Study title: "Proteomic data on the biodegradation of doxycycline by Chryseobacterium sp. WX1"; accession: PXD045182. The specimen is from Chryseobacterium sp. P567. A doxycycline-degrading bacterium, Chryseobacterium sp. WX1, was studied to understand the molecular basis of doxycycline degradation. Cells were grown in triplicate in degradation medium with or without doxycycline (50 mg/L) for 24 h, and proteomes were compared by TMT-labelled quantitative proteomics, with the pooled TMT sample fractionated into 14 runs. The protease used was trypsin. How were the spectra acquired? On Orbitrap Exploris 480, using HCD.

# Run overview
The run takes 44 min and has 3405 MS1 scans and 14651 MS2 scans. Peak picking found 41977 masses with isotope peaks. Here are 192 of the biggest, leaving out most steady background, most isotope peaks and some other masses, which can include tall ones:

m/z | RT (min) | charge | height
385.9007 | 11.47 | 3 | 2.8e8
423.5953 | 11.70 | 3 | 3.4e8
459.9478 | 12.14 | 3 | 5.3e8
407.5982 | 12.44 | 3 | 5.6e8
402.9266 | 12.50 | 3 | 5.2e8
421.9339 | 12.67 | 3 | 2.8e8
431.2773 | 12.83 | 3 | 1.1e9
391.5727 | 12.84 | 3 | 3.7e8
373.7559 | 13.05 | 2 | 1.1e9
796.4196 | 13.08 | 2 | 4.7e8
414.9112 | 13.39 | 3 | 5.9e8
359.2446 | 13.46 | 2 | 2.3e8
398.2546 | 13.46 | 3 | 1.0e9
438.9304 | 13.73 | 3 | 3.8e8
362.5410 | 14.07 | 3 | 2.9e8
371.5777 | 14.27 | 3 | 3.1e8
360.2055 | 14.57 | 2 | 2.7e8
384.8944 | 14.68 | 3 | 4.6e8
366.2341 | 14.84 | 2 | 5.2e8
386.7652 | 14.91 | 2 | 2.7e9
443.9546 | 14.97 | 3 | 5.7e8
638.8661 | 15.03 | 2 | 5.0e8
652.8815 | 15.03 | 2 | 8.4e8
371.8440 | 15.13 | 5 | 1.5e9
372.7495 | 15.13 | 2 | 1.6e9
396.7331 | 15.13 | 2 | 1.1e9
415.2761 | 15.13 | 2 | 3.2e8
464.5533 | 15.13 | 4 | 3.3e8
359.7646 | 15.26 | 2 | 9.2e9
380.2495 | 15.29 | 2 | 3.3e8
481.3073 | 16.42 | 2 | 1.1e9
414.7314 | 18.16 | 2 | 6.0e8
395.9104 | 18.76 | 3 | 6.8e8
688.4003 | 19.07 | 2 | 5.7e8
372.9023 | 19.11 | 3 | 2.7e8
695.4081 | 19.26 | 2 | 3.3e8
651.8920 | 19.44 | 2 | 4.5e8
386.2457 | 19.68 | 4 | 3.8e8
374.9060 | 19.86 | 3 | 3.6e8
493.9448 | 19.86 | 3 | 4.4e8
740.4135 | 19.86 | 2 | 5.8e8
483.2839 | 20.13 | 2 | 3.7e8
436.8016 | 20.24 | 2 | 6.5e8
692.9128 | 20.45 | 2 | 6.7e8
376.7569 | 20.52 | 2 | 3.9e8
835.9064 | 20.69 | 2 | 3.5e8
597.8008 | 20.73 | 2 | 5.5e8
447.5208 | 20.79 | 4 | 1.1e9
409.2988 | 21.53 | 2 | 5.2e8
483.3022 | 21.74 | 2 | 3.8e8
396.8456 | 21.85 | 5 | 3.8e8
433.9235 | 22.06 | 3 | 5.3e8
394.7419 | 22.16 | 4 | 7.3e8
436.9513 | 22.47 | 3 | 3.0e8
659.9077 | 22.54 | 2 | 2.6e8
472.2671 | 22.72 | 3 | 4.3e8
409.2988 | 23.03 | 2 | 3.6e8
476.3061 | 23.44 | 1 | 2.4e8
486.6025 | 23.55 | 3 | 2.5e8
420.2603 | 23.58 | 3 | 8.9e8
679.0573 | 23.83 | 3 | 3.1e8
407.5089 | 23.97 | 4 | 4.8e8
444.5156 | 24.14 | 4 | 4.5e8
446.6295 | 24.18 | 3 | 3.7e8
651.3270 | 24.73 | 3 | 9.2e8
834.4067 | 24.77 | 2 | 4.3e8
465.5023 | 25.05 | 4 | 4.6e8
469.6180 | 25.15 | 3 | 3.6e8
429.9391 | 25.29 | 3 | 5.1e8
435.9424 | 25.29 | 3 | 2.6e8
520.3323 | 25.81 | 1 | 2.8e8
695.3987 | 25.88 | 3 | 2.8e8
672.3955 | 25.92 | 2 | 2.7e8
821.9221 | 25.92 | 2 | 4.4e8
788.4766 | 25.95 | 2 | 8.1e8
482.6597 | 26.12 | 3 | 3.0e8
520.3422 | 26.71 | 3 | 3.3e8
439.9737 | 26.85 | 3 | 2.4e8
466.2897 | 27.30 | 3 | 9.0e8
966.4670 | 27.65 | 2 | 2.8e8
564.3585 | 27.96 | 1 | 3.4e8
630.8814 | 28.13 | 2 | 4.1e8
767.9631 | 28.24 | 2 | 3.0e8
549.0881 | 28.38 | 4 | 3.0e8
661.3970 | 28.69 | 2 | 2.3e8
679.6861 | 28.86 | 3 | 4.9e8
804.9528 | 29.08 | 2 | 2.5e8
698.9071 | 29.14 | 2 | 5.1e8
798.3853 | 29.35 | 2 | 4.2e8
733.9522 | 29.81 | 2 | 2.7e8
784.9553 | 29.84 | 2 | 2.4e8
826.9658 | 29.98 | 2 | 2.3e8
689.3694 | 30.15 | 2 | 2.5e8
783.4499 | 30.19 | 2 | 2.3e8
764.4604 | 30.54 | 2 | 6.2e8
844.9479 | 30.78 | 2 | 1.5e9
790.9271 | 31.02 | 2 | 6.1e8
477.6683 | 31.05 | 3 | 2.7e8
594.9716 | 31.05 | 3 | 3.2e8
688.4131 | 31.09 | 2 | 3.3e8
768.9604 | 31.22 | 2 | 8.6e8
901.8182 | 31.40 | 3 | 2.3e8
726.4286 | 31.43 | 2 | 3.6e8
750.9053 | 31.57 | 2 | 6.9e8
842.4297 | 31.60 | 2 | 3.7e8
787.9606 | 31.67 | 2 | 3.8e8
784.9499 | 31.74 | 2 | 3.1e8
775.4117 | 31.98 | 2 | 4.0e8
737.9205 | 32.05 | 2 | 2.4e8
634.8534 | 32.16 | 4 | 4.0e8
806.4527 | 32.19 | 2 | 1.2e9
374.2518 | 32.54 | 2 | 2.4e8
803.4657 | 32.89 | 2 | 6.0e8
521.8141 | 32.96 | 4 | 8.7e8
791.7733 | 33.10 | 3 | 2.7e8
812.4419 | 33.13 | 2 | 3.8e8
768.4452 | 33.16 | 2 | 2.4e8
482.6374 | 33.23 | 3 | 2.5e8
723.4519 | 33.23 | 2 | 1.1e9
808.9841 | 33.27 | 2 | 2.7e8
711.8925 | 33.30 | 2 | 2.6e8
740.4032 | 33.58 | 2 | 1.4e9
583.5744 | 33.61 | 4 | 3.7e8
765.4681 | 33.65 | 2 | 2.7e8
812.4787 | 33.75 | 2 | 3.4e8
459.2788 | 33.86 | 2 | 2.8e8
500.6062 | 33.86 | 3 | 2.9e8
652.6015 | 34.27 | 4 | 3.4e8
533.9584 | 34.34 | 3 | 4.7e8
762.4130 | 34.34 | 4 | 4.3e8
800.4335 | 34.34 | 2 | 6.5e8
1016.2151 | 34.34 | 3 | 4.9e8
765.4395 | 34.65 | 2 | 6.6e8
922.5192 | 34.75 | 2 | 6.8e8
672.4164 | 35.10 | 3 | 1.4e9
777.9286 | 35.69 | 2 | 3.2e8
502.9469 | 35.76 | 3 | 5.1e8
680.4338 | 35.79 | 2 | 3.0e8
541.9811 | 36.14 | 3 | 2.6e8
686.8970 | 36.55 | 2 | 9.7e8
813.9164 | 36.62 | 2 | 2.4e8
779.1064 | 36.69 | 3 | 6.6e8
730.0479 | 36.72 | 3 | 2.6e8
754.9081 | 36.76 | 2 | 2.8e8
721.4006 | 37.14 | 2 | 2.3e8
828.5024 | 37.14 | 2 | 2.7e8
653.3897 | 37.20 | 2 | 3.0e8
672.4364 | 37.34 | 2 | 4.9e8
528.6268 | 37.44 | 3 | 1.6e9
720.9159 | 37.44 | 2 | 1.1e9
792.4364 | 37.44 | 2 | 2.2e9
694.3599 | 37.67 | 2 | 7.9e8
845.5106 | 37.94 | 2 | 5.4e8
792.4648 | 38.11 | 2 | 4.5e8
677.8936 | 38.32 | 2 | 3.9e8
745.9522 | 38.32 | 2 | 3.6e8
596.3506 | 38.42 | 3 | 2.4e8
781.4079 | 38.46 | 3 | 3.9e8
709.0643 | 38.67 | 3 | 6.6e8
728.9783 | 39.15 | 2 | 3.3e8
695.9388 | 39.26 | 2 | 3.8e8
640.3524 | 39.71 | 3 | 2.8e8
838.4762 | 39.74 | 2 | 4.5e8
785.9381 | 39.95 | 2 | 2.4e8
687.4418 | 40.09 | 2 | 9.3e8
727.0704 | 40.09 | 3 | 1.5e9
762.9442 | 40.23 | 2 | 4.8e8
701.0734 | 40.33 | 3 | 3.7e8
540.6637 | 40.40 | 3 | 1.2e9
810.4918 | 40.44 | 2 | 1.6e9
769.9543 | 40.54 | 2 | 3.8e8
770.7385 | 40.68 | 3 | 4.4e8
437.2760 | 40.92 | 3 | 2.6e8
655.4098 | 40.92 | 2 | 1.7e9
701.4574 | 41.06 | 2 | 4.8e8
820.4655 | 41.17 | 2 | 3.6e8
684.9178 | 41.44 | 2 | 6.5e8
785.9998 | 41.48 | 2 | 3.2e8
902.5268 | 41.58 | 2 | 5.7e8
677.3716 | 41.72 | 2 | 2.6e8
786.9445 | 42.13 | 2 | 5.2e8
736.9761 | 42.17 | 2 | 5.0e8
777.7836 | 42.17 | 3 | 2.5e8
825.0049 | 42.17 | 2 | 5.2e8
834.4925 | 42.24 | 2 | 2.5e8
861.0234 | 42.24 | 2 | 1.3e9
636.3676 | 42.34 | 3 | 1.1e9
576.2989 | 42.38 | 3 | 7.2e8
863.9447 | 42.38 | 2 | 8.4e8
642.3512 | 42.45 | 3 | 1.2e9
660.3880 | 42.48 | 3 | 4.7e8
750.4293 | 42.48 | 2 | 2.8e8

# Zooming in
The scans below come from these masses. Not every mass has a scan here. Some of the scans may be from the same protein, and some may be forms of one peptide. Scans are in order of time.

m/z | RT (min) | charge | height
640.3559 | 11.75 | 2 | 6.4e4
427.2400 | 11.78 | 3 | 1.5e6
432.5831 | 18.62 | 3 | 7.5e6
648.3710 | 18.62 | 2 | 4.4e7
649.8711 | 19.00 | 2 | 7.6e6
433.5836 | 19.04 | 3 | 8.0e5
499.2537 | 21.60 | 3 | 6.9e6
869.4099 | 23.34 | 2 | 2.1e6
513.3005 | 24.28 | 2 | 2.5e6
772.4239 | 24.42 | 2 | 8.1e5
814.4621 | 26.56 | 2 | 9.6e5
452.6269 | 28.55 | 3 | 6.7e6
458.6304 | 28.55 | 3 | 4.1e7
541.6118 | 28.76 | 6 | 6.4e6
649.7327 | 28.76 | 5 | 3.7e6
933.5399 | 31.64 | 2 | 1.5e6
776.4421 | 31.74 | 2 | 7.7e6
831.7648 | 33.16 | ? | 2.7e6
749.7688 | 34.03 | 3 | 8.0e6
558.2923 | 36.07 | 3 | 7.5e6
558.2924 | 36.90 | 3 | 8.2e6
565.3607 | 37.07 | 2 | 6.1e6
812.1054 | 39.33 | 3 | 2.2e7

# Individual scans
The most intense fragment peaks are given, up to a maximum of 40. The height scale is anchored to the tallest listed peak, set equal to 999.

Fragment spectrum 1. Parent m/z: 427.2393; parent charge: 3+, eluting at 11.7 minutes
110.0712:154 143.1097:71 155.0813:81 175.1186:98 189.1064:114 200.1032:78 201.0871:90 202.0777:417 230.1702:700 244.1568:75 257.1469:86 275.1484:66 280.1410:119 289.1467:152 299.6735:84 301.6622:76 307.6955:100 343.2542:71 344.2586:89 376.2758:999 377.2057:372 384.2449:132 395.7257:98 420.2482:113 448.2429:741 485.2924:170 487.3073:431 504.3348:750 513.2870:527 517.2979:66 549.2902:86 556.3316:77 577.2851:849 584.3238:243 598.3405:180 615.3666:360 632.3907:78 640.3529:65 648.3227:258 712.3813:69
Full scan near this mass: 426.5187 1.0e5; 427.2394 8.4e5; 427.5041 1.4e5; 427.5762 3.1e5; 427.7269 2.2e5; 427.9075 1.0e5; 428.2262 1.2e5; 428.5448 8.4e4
Peaks accounted for:
int. AQ	200.10
whole tag	230.17
y2-NH3++	244.16
y1+	376.28
a2+	448.24
y2-NH3+	487.31
y2+	504.33
a3+	549.29
b3+	577.29
y3-NH3+	615.37
y3+	632.39
b4+	648.32
Top candidate: (tmt)-MDTAQQK(tmt) (95%)

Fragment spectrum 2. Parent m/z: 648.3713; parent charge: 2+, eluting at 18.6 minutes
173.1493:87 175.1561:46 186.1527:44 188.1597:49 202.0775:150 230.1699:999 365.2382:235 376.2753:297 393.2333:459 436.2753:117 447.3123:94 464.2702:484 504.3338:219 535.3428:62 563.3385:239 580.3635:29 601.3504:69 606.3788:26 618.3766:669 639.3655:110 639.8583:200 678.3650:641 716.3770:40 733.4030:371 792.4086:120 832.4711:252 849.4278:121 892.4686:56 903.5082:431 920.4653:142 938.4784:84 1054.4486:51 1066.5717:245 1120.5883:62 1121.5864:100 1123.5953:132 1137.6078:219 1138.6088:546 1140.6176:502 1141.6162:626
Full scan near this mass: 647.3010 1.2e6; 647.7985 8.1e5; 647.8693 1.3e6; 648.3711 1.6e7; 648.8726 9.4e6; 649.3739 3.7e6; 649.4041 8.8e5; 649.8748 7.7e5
Peaks accounted for:
whole tag	230.17
a1+	365.24
y1+	376.28
b1+	393.23
a2+	436.28
y2+	447.31
b2+	464.27
y3+	504.33
a3+	535.34
b3+	563.34
y4-NH3+	601.35
y4+	618.38
parent-H2O++	639.37
parent-NH3++	639.86
b4+	678.37
y5-NH3+	716.38
y5+	733.40
b5+	792.41
y6+	832.47
b6+	849.43
a7+	892.47
y7+	903.51
b7+	920.47
Top candidate: (tmt)-YAVDNGAK(tmt) (99%)

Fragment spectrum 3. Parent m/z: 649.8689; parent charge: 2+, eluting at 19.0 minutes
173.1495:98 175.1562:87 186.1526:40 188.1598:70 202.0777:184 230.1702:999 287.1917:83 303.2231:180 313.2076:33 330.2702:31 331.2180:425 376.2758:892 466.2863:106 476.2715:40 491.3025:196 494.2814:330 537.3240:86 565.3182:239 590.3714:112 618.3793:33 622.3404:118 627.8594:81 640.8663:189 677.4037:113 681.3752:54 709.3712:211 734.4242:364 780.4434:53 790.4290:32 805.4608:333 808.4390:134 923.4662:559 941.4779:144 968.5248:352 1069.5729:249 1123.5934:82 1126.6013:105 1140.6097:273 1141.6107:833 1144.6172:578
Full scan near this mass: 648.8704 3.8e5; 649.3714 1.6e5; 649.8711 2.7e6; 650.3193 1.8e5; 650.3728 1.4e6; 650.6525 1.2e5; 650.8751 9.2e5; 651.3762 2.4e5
Peaks accounted for:
whole tag	230.17
a1+	303.22
b1+	331.22
y1+	376.28
a2+	466.29
b2-H2O+	476.27
y2+	491.30
b2+	494.28
a3+	537.32
b3+	565.32
y3+	590.37
b4+	622.34
parent-H2O++	640.87
y4+	677.40
a5+	681.38
b5+	709.37
y5+	734.42
a6+	780.44
b6-H2O+	790.43
y6+	805.46
b6+	808.44
b7+	923.47
y7+	968.52
Top candidate: (tmt)-TYAGSVDK(tmt) (99%)

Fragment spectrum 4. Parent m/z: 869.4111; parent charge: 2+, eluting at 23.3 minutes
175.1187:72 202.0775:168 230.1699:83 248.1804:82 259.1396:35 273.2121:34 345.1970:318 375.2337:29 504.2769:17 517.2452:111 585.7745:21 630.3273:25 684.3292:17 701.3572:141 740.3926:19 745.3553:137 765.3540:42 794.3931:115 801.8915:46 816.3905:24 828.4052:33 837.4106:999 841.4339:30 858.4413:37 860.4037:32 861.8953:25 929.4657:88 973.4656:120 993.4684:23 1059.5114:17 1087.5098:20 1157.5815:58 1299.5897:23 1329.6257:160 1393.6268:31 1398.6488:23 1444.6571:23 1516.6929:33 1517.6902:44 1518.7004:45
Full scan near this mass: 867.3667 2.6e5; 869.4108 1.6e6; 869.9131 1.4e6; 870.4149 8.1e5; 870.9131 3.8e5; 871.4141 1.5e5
Peaks accounted for:
y1+	175.12
whole tag	230.17
y2-NH3+	259.14
b1+	345.20
y3+	375.23
y4+	504.28
b3+	517.25
b4+	630.33
y6-CH4SO+	701.36
b5+	745.36
y6+	765.35
parent-CH4SO++	837.41
b6+	858.44
parent-H2O++	860.40
y8-CH4SO+	929.47
b7+	973.47
y8+	993.47
a8+	1059.51
b8+	1087.51
y10-CH4SO+	1157.58
b10-CH4SO+	1299.59
y12-CH4SO+	1329.63
y12+	1393.63
b11-CH4SO+	1398.65
b11-H2O+	1444.66
Top candidate: (tmt)-N(deam)GDIDIDNM(ox)EVTR (99%)

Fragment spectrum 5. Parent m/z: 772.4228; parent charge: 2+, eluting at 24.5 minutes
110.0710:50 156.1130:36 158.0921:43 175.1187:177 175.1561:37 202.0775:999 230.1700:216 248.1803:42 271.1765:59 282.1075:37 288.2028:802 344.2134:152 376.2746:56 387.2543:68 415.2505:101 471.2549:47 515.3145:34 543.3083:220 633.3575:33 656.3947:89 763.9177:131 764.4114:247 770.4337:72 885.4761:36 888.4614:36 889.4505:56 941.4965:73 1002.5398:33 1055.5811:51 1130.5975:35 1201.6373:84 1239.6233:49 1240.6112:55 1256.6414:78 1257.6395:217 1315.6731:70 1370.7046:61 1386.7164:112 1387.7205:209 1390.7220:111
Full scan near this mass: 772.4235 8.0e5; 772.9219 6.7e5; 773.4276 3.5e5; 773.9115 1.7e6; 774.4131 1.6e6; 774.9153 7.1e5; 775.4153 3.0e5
Peaks accounted for:
y1-NH3+	158.09
y1+	175.12
whole tag	230.17
y2-NH3+	271.18
y2+	288.20
b1+	344.21
a2+	387.25
b2+	415.25
a3+	515.31
b3+	543.31
b4+	656.39
b5+	770.43
y8+	888.46
b7+	941.50
b10-NH3+	1239.62
b10+	1256.64
Top candidate: (tmt)-NAQINNGISDLR (99%)

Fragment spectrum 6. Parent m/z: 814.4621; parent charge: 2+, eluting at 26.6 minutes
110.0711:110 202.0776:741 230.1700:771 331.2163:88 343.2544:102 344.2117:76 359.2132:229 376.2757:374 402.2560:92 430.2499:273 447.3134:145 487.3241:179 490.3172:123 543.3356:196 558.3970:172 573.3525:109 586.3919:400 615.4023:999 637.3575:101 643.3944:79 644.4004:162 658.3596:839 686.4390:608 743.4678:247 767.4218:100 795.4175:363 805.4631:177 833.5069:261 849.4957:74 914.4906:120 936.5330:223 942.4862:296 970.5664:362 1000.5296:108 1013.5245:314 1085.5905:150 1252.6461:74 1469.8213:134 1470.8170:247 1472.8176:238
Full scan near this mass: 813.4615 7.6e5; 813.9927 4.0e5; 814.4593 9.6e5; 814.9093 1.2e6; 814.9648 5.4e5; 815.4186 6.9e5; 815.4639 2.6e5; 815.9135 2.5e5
Peaks accounted for:
imm(H)	110.07
whole tag	230.17
a1+	331.22
b1+	359.21
y1+	376.28
a2+	402.26
b2+	430.25
y2+	447.31
b3+	543.34
y4+	615.40
b4+	658.36
y5+	686.44
a5+	767.42
b5+	795.42
parent-H2O++	805.46
y6+	833.51
a6+	914.49
b6+	942.49
y7+	970.57
b7+	1013.52
y8+	1085.59
b10+	1252.65
Top candidate: (tmt)-EAIDHFAPAAK(tmt) (99%)

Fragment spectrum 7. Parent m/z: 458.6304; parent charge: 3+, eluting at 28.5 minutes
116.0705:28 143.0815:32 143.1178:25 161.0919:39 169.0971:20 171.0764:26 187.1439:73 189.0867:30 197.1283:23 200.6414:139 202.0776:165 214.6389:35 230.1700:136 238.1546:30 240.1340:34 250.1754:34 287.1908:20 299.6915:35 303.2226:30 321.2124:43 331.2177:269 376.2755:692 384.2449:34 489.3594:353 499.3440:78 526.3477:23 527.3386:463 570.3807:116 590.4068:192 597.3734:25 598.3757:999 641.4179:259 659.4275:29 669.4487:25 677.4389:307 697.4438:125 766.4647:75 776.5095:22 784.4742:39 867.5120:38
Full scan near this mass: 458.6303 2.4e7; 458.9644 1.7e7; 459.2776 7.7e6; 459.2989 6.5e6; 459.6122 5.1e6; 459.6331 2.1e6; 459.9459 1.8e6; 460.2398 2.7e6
Peaks accounted for:
int. ST-CO	161.09
int. ST-H2O	171.08
int. ST	189.09
int. PV	197.13
whole tag	230.17
y3-NH3++	287.19
a1+	303.22
b1+	331.22
y1+	376.28
y2+	489.36
a3+	499.34
b3+	527.34
a4+	570.38
y3+	590.41
b4+	598.38
y4-H2O+	659.43
a5+	669.45
y4+	677.44
b5+	697.44
b6-H2O+	766.46
y5+	776.51
b6+	784.47
b7-H2O+	867.51
Top candidate: (tmt)-TPVAVSTIK(tmt) (99%)

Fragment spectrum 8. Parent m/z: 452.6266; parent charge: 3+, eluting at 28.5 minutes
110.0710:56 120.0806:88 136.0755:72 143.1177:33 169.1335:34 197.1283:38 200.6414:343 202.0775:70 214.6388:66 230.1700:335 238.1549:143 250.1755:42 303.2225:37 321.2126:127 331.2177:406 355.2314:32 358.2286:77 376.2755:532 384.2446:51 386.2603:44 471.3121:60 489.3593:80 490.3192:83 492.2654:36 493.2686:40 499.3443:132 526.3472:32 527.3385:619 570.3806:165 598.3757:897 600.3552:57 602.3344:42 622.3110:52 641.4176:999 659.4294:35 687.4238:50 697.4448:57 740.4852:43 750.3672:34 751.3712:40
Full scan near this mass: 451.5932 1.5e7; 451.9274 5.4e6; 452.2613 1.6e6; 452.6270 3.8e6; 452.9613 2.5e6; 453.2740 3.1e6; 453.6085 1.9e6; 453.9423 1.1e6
Compared with scan 7, the neutral mass is about 18.01 Da lighter. The peaks in common include scan 7's b1+, b3+, b4+, b5+, y1+ and y2+. Moved by the same mass: that scan's y4+ to 659.43.
Peaks accounted for:
int. PV-CO	169.13
int. PV	197.13
whole tag	230.17
a1+	303.22
y4-H2O++	321.21
b1+	331.22
y1+	376.28
y2+	489.36
a3+	499.34
b3+	527.34
a4+	570.38
b4+	598.38
y4-H2O+	641.42
y4+	659.43
b5+	697.44
y5-H2O+	740.49
Top candidate: (tmt)-TPVAVST(-h2o)IK(tmt) (50%); alternatively (tmt)-TPVAVS(-h2o)TIK(tmt) (35%)

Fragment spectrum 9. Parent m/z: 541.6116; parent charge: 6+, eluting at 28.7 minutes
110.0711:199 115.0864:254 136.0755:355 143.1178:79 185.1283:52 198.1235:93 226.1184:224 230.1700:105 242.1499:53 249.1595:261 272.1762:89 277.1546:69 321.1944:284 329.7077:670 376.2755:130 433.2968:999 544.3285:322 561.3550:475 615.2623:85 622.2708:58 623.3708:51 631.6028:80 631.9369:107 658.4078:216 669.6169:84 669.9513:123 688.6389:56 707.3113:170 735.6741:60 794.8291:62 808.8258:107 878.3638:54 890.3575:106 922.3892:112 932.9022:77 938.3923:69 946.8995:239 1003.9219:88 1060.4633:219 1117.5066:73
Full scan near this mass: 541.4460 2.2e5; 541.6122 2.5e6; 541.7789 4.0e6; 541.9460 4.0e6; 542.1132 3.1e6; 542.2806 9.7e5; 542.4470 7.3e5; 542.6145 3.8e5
Peaks accounted for:
imm(H)	110.07
imm(Y)	136.08
int. IA	185.13
int. PQ-CO	198.12
int. PQ	226.12
whole tag	230.17
int. AGI	242.15
a2+	249.16
b2+	277.15
y4-NH3++	321.19
y4++	329.71
y1+	376.28
y2+	433.30
y3-NH3+	544.33
y3+	561.36
b17+++	631.60
b17+++ isotope	631.94
y4+	658.41
b20+++	707.31
b16++	878.36
b17-NH3++	938.39
b17++	946.90
b20++	1060.46
Top candidate: IYGNNHYEGPDAEHGTHVAGIIAGLPQGK(tmt) (90%)

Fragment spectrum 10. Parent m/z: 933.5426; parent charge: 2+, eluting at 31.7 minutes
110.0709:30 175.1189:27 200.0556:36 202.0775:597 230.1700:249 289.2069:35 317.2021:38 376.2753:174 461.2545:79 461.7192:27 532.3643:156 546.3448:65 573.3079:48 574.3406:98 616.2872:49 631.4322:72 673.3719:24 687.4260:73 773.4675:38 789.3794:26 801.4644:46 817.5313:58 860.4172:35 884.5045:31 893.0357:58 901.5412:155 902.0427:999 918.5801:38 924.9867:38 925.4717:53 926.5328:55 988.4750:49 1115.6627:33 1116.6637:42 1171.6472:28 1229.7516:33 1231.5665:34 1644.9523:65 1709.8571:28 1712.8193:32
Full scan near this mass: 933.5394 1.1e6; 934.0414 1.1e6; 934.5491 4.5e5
Peaks accounted for:
whole tag	230.17
a1+	289.21
b1+	317.20
y1+	376.28
b3+	461.25
y3+	532.36
a4+	546.34
b4+	574.34
y4+	631.43
b5+	687.43
a6+	773.47
b6+	801.46
y6+	817.53
b7-CH4SO+	884.50
parent-CH4SO++	901.54
y7+	918.58
y9-CH4SO+	1115.66
y9-CH4SO+ isotope	1116.66
b10-CH4SO+	1171.65
Top candidate: (tmt)-SGSIINM(ox)TSVVGVK(tmt) (99%)

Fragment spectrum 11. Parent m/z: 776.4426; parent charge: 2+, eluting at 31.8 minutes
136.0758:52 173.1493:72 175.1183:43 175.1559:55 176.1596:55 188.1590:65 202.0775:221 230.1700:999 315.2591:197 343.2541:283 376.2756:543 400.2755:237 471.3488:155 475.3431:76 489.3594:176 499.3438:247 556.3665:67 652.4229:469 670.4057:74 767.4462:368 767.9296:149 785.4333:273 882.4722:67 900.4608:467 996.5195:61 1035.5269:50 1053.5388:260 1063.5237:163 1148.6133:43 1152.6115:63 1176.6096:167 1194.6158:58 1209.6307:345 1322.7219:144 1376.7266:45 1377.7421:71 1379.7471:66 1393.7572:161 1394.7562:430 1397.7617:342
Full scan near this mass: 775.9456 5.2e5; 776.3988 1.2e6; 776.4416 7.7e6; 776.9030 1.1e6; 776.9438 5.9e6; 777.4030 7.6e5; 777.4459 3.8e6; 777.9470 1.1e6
Peaks accounted for:
imm(Y)	136.08
whole tag	230.17
a1+	315.26
b1+	343.25
y1+	376.28
b2+	400.28
a3+	471.35
y2+	489.36
b3+	499.34
b4+	556.37
y3+	652.42
b5+	670.41
y4+	767.45
parent-NH3++	767.93
b6+	785.43
y5+	882.47
b7+	900.46
y6+	996.52
y7-H2O+	1035.53
y7+	1053.54
b8+	1063.52
a9+	1148.61
y8+	1152.61
b9+	1176.61
y9+	1209.63
Top candidate: (tmt)-LGVGNN(deam)DYLK(tmt) (99%)

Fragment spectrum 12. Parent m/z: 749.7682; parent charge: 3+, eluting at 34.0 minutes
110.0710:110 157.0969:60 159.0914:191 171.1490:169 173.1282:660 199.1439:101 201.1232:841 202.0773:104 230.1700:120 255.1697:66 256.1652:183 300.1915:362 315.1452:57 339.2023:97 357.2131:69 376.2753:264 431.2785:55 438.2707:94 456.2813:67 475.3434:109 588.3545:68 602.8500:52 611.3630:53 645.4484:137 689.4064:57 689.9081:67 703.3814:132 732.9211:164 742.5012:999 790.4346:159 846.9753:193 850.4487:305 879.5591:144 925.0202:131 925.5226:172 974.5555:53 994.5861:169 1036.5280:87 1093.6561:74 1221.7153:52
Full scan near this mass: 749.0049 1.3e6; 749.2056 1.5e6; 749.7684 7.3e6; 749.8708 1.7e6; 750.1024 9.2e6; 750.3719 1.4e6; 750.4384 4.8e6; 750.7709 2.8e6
Peaks accounted for:
imm(H)	110.07
int. VG	157.10
int. VV-CO	171.15
a2+	173.13
int. VV	199.14
b2+	201.12
whole tag	230.17
int. VVG	256.17
b3+	300.19
y1+	376.28
b5-H2O+	438.27
b5+	456.28
y2+	475.34
y9-NH3++	602.85
y9++	611.36
y4+	645.45
y11++	689.41
y11++ isotope	689.91
y12++	732.92
y5+	742.50
y13++	790.43
y14++	846.98
y6+	879.56
y16++	925.02
y16++ isotope	925.52
y17++	974.56
y7+	994.59
y8+	1093.66
y9+	1221.72
Top candidate: TVVVGVLDSGVQVDHPGLVK(tmt) (99%)

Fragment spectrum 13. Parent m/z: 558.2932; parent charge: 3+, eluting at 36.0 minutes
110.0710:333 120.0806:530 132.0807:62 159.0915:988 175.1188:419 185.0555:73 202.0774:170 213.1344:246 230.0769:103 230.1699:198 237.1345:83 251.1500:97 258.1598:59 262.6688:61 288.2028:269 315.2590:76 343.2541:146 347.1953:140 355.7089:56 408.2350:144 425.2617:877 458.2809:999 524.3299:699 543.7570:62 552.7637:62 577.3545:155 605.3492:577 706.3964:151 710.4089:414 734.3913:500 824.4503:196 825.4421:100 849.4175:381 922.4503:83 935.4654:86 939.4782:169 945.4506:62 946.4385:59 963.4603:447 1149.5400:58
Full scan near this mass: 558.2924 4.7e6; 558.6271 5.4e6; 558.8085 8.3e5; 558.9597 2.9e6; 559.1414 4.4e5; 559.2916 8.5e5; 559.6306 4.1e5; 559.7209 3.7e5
Peaks accounted for:
imm(H)	110.07
imm(F)	120.08
imm(W)	159.09
y1+	175.12
y3++	213.13
int. N(deam)N	230.08
whole tag	230.17
int. VH	237.13
int. HL	251.15
y4++	262.67
y2+	288.20
a1+	315.26
b1+	343.25
y5-NH3++	347.20
y5++	355.71
y3-NH3+	408.24
y3+	425.26
b2+	458.28
y4+	524.33
a3+	577.35
b3+	605.35
a4+	706.40
y5+	710.41
b4+	734.39
y6+	824.45
b5+	849.42
y7-NH3+	922.45
a6+	935.47
y7+	939.48
b6-H2O+	945.45
b6-NH3+	946.44
b6+	963.46
b7+	1149.54
Top candidate: (tmt)-IDFEN(deam)NWVHLR (80%); alternatively (tmt)-IDFENN(deam)WVHLR (15%)

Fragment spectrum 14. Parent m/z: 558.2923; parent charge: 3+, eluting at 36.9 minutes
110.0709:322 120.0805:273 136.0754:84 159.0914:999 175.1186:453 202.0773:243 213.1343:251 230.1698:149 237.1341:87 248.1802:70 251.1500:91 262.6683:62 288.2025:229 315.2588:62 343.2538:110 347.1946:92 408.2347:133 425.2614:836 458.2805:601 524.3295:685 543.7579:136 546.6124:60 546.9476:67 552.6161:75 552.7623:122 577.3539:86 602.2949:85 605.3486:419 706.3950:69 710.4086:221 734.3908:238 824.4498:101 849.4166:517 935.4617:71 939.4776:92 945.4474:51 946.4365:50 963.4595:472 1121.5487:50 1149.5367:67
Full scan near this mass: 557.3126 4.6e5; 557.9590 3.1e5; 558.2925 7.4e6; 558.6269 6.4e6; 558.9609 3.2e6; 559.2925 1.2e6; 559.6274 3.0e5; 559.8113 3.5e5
Peaks accounted for:
imm(H)	110.07
imm(F)	120.08
imm(W)	159.09
y1+	175.12
y3++	213.13
whole tag	230.17
int. VH	237.13
int. HL	251.15
y4++	262.67
y2+	288.20
a1+	315.26
b1+	343.25
y5-NH3++	347.19
y3-NH3+	408.23
y3+	425.26
b2+	458.28
y4+	524.33
parent-NH3+++	552.62
a3+	577.35
b3+	605.35
a4+	706.40
y5+	710.41
b4+	734.39
y6+	824.45
b5+	849.42
a6+	935.46
y7+	939.48
b6-H2O+	945.45
b6-NH3+	946.44
b6+	963.46
a7+	1121.55
b7+	1149.54
Top candidate: (tmt)-IDFEN(deam)NWVHLR (98%)

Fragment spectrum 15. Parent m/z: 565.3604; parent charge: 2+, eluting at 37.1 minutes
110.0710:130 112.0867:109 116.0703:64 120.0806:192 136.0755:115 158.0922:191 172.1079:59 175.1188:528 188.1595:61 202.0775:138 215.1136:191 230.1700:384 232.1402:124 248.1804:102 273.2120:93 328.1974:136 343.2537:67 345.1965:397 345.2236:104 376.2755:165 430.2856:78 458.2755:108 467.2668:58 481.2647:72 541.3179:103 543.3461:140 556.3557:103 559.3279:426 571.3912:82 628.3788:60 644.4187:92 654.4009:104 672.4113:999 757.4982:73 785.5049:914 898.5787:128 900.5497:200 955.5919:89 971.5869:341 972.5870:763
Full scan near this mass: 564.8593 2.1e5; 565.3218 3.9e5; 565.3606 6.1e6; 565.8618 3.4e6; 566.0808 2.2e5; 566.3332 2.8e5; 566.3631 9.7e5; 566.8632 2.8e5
Peaks accounted for:
imm(R-NH3)	112.09
y1-NH3+	158.09
y1+	175.12
y2-NH3+	215.11
whole tag	230.17
y2+	232.14
y3-NH3+	328.20
b1+	345.20
y3+	345.22
a2+	430.29
b2+	458.28
b3-H2O+	541.32
parent-H2O++	556.36
b3+	559.33
y5+	571.39
a4+	644.42
b4-H2O+	654.40
b4+	672.41
b6+	898.58
b7+	955.59
Top candidate: (tmt)-DLTLIIGR (99%)

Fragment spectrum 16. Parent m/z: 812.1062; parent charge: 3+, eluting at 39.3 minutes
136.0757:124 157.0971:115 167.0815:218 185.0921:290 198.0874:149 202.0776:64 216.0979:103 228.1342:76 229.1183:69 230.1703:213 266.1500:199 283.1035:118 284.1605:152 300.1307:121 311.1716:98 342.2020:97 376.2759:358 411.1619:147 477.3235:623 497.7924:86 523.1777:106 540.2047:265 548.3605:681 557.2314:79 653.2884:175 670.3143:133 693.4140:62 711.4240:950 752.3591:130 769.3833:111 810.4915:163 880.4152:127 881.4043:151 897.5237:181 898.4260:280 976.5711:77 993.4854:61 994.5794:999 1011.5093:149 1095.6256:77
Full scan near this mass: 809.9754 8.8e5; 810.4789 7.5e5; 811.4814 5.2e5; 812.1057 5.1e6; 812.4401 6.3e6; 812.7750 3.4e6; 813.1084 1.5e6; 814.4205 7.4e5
Peaks accounted for:
imm(Y)	136.08
int. PS-CO	157.10
int. PS-H2O	167.08
int. PS	185.09
int. NT-H2O	198.09
int. NT	216.10
int. LN	228.13
int. VE	229.12
whole tag	230.17
int. PSV-H2O	266.15
b3-NH3+	283.10
int. PSV	284.16
b3+	300.13
int. ELV	342.20
y1+	376.28
b4-NH3+	411.16
y2+	477.32
y7++	497.79
b5-NH3+	540.20
y3+	548.36
b5+	557.23
b6-NH3+	653.29
b6+	670.31
y4-H2O+	693.41
y4+	711.42
b7-NH3+	752.36
b7+	769.38
y5+	810.49
b8-H2O+	880.42
b8-NH3+	881.40
y6+	897.52
b8+	898.43
y7-H2O+	976.57
y7+	994.58
b9+	1011.51
y8+	1095.63
Top candidate: QGNQELVEILNTTPSVYATK(tmt) (99%)

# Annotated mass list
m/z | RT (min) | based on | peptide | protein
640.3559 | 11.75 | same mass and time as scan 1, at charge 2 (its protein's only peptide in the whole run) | (tmt)-MDTAQQK(tmt) | Peptide ABC transporter (A0A0N0ZT41) (rests on one peptide)
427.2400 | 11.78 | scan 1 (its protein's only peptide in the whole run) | (tmt)-MDTAQQK(tmt) | Peptide ABC transporter (A0A0N0ZT41) (rests on one peptide)
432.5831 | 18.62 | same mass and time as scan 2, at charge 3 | (tmt)-YAVDNGAK(tmt) | Peptidase S8 (A0A411DQV9)
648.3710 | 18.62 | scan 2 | (tmt)-YAVDNGAK(tmt) | Peptidase S8 (A0A411DQV9)
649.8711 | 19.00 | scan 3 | (tmt)-TYAGSVDK(tmt) | fabG
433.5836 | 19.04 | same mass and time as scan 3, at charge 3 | (tmt)-TYAGSVDK(tmt) | fabG
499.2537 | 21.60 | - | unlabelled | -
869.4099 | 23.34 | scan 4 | (tmt)-N(deam)GDIDIDNM(ox)EVTR | a variant or close relative of Peptidase S8 (A0A411DQV9)
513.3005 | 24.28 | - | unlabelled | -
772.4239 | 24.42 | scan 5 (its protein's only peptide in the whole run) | (tmt)-NAQINNGISDLR | VWFA domain-containing protein (A0A411DKX5) (rests on one peptide)
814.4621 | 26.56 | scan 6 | (tmt)-EAIDHFAPAAK(tmt) | Peptidase S8 (A0A411DQV9)
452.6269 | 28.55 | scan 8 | (tmt)-TPVAVST(-h2o)IK(tmt) (site uncertain) | TonB-dependent receptor (A0AAD0YY40)
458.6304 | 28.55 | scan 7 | (tmt)-TPVAVSTIK(tmt) | TonB-dependent receptor (A0AAD0YY40)
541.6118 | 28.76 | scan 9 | IYGNNHYEGPDAEHGTHVAGIIAGLPQGK(tmt) | Peptidase S8 (A0A411DQV9)
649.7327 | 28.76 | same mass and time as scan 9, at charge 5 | IYGNNHYEGPDAEHGTHVAGIIAGLPQGK(tmt) | Peptidase S8 (A0A411DQV9)
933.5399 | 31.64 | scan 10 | (tmt)-SGSIINM(ox)TSVVGVK(tmt) | fabG
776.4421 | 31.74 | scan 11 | (tmt)-LGVGNN(deam)DYLK(tmt) | TonB-dependent receptor (A0AAD0YY40)
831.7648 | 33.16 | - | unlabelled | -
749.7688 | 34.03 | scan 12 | TVVVGVLDSGVQVDHPGLVK(tmt) | Peptidase S8 (A0A411DQV9)
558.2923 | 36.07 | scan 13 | (tmt)-IDFEN(deam)NWVHLR (site uncertain) | glmM
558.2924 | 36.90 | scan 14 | (tmt)-IDFEN(deam)NWVHLR | glmM
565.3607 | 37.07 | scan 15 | (tmt)-DLTLIIGR | a variant or close relative of glmM
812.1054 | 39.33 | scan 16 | QGNQELVEILNTTPSVYATK(tmt) | TonB-dependent receptor (A0AAD0YY40)

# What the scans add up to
- Scans 2, 4, 6, 9 and 12: 5 peptides of Peptidase S8 (EU348_16830, A0A411DQV9, Chryseobacterium indologenes) or of its close relatives.
- Scans 3 and 10: 2 peptides of 3-oxoacyl-[acyl-carrier-protein] reductase (fabG, A0A1Z3W666, Chryseobacterium indologenes). These scans cover residues 36-43 and 134-147 of its 247 residues.
- Scans 7, 8, 11 and 16: 3 peptides of TonB-dependent receptor (EG352_16380, A0AAD0YY40, Chryseobacterium indologenes). These scans cover residues 55-63, 71-90 and 179-188 of its 891 residues.
- Scans 13, 14 and 15: 2 peptides of Phosphoglucosamine mutase (glmM, A0AAJ1R2K2, Chryseobacterium gambrini) or of its close relatives.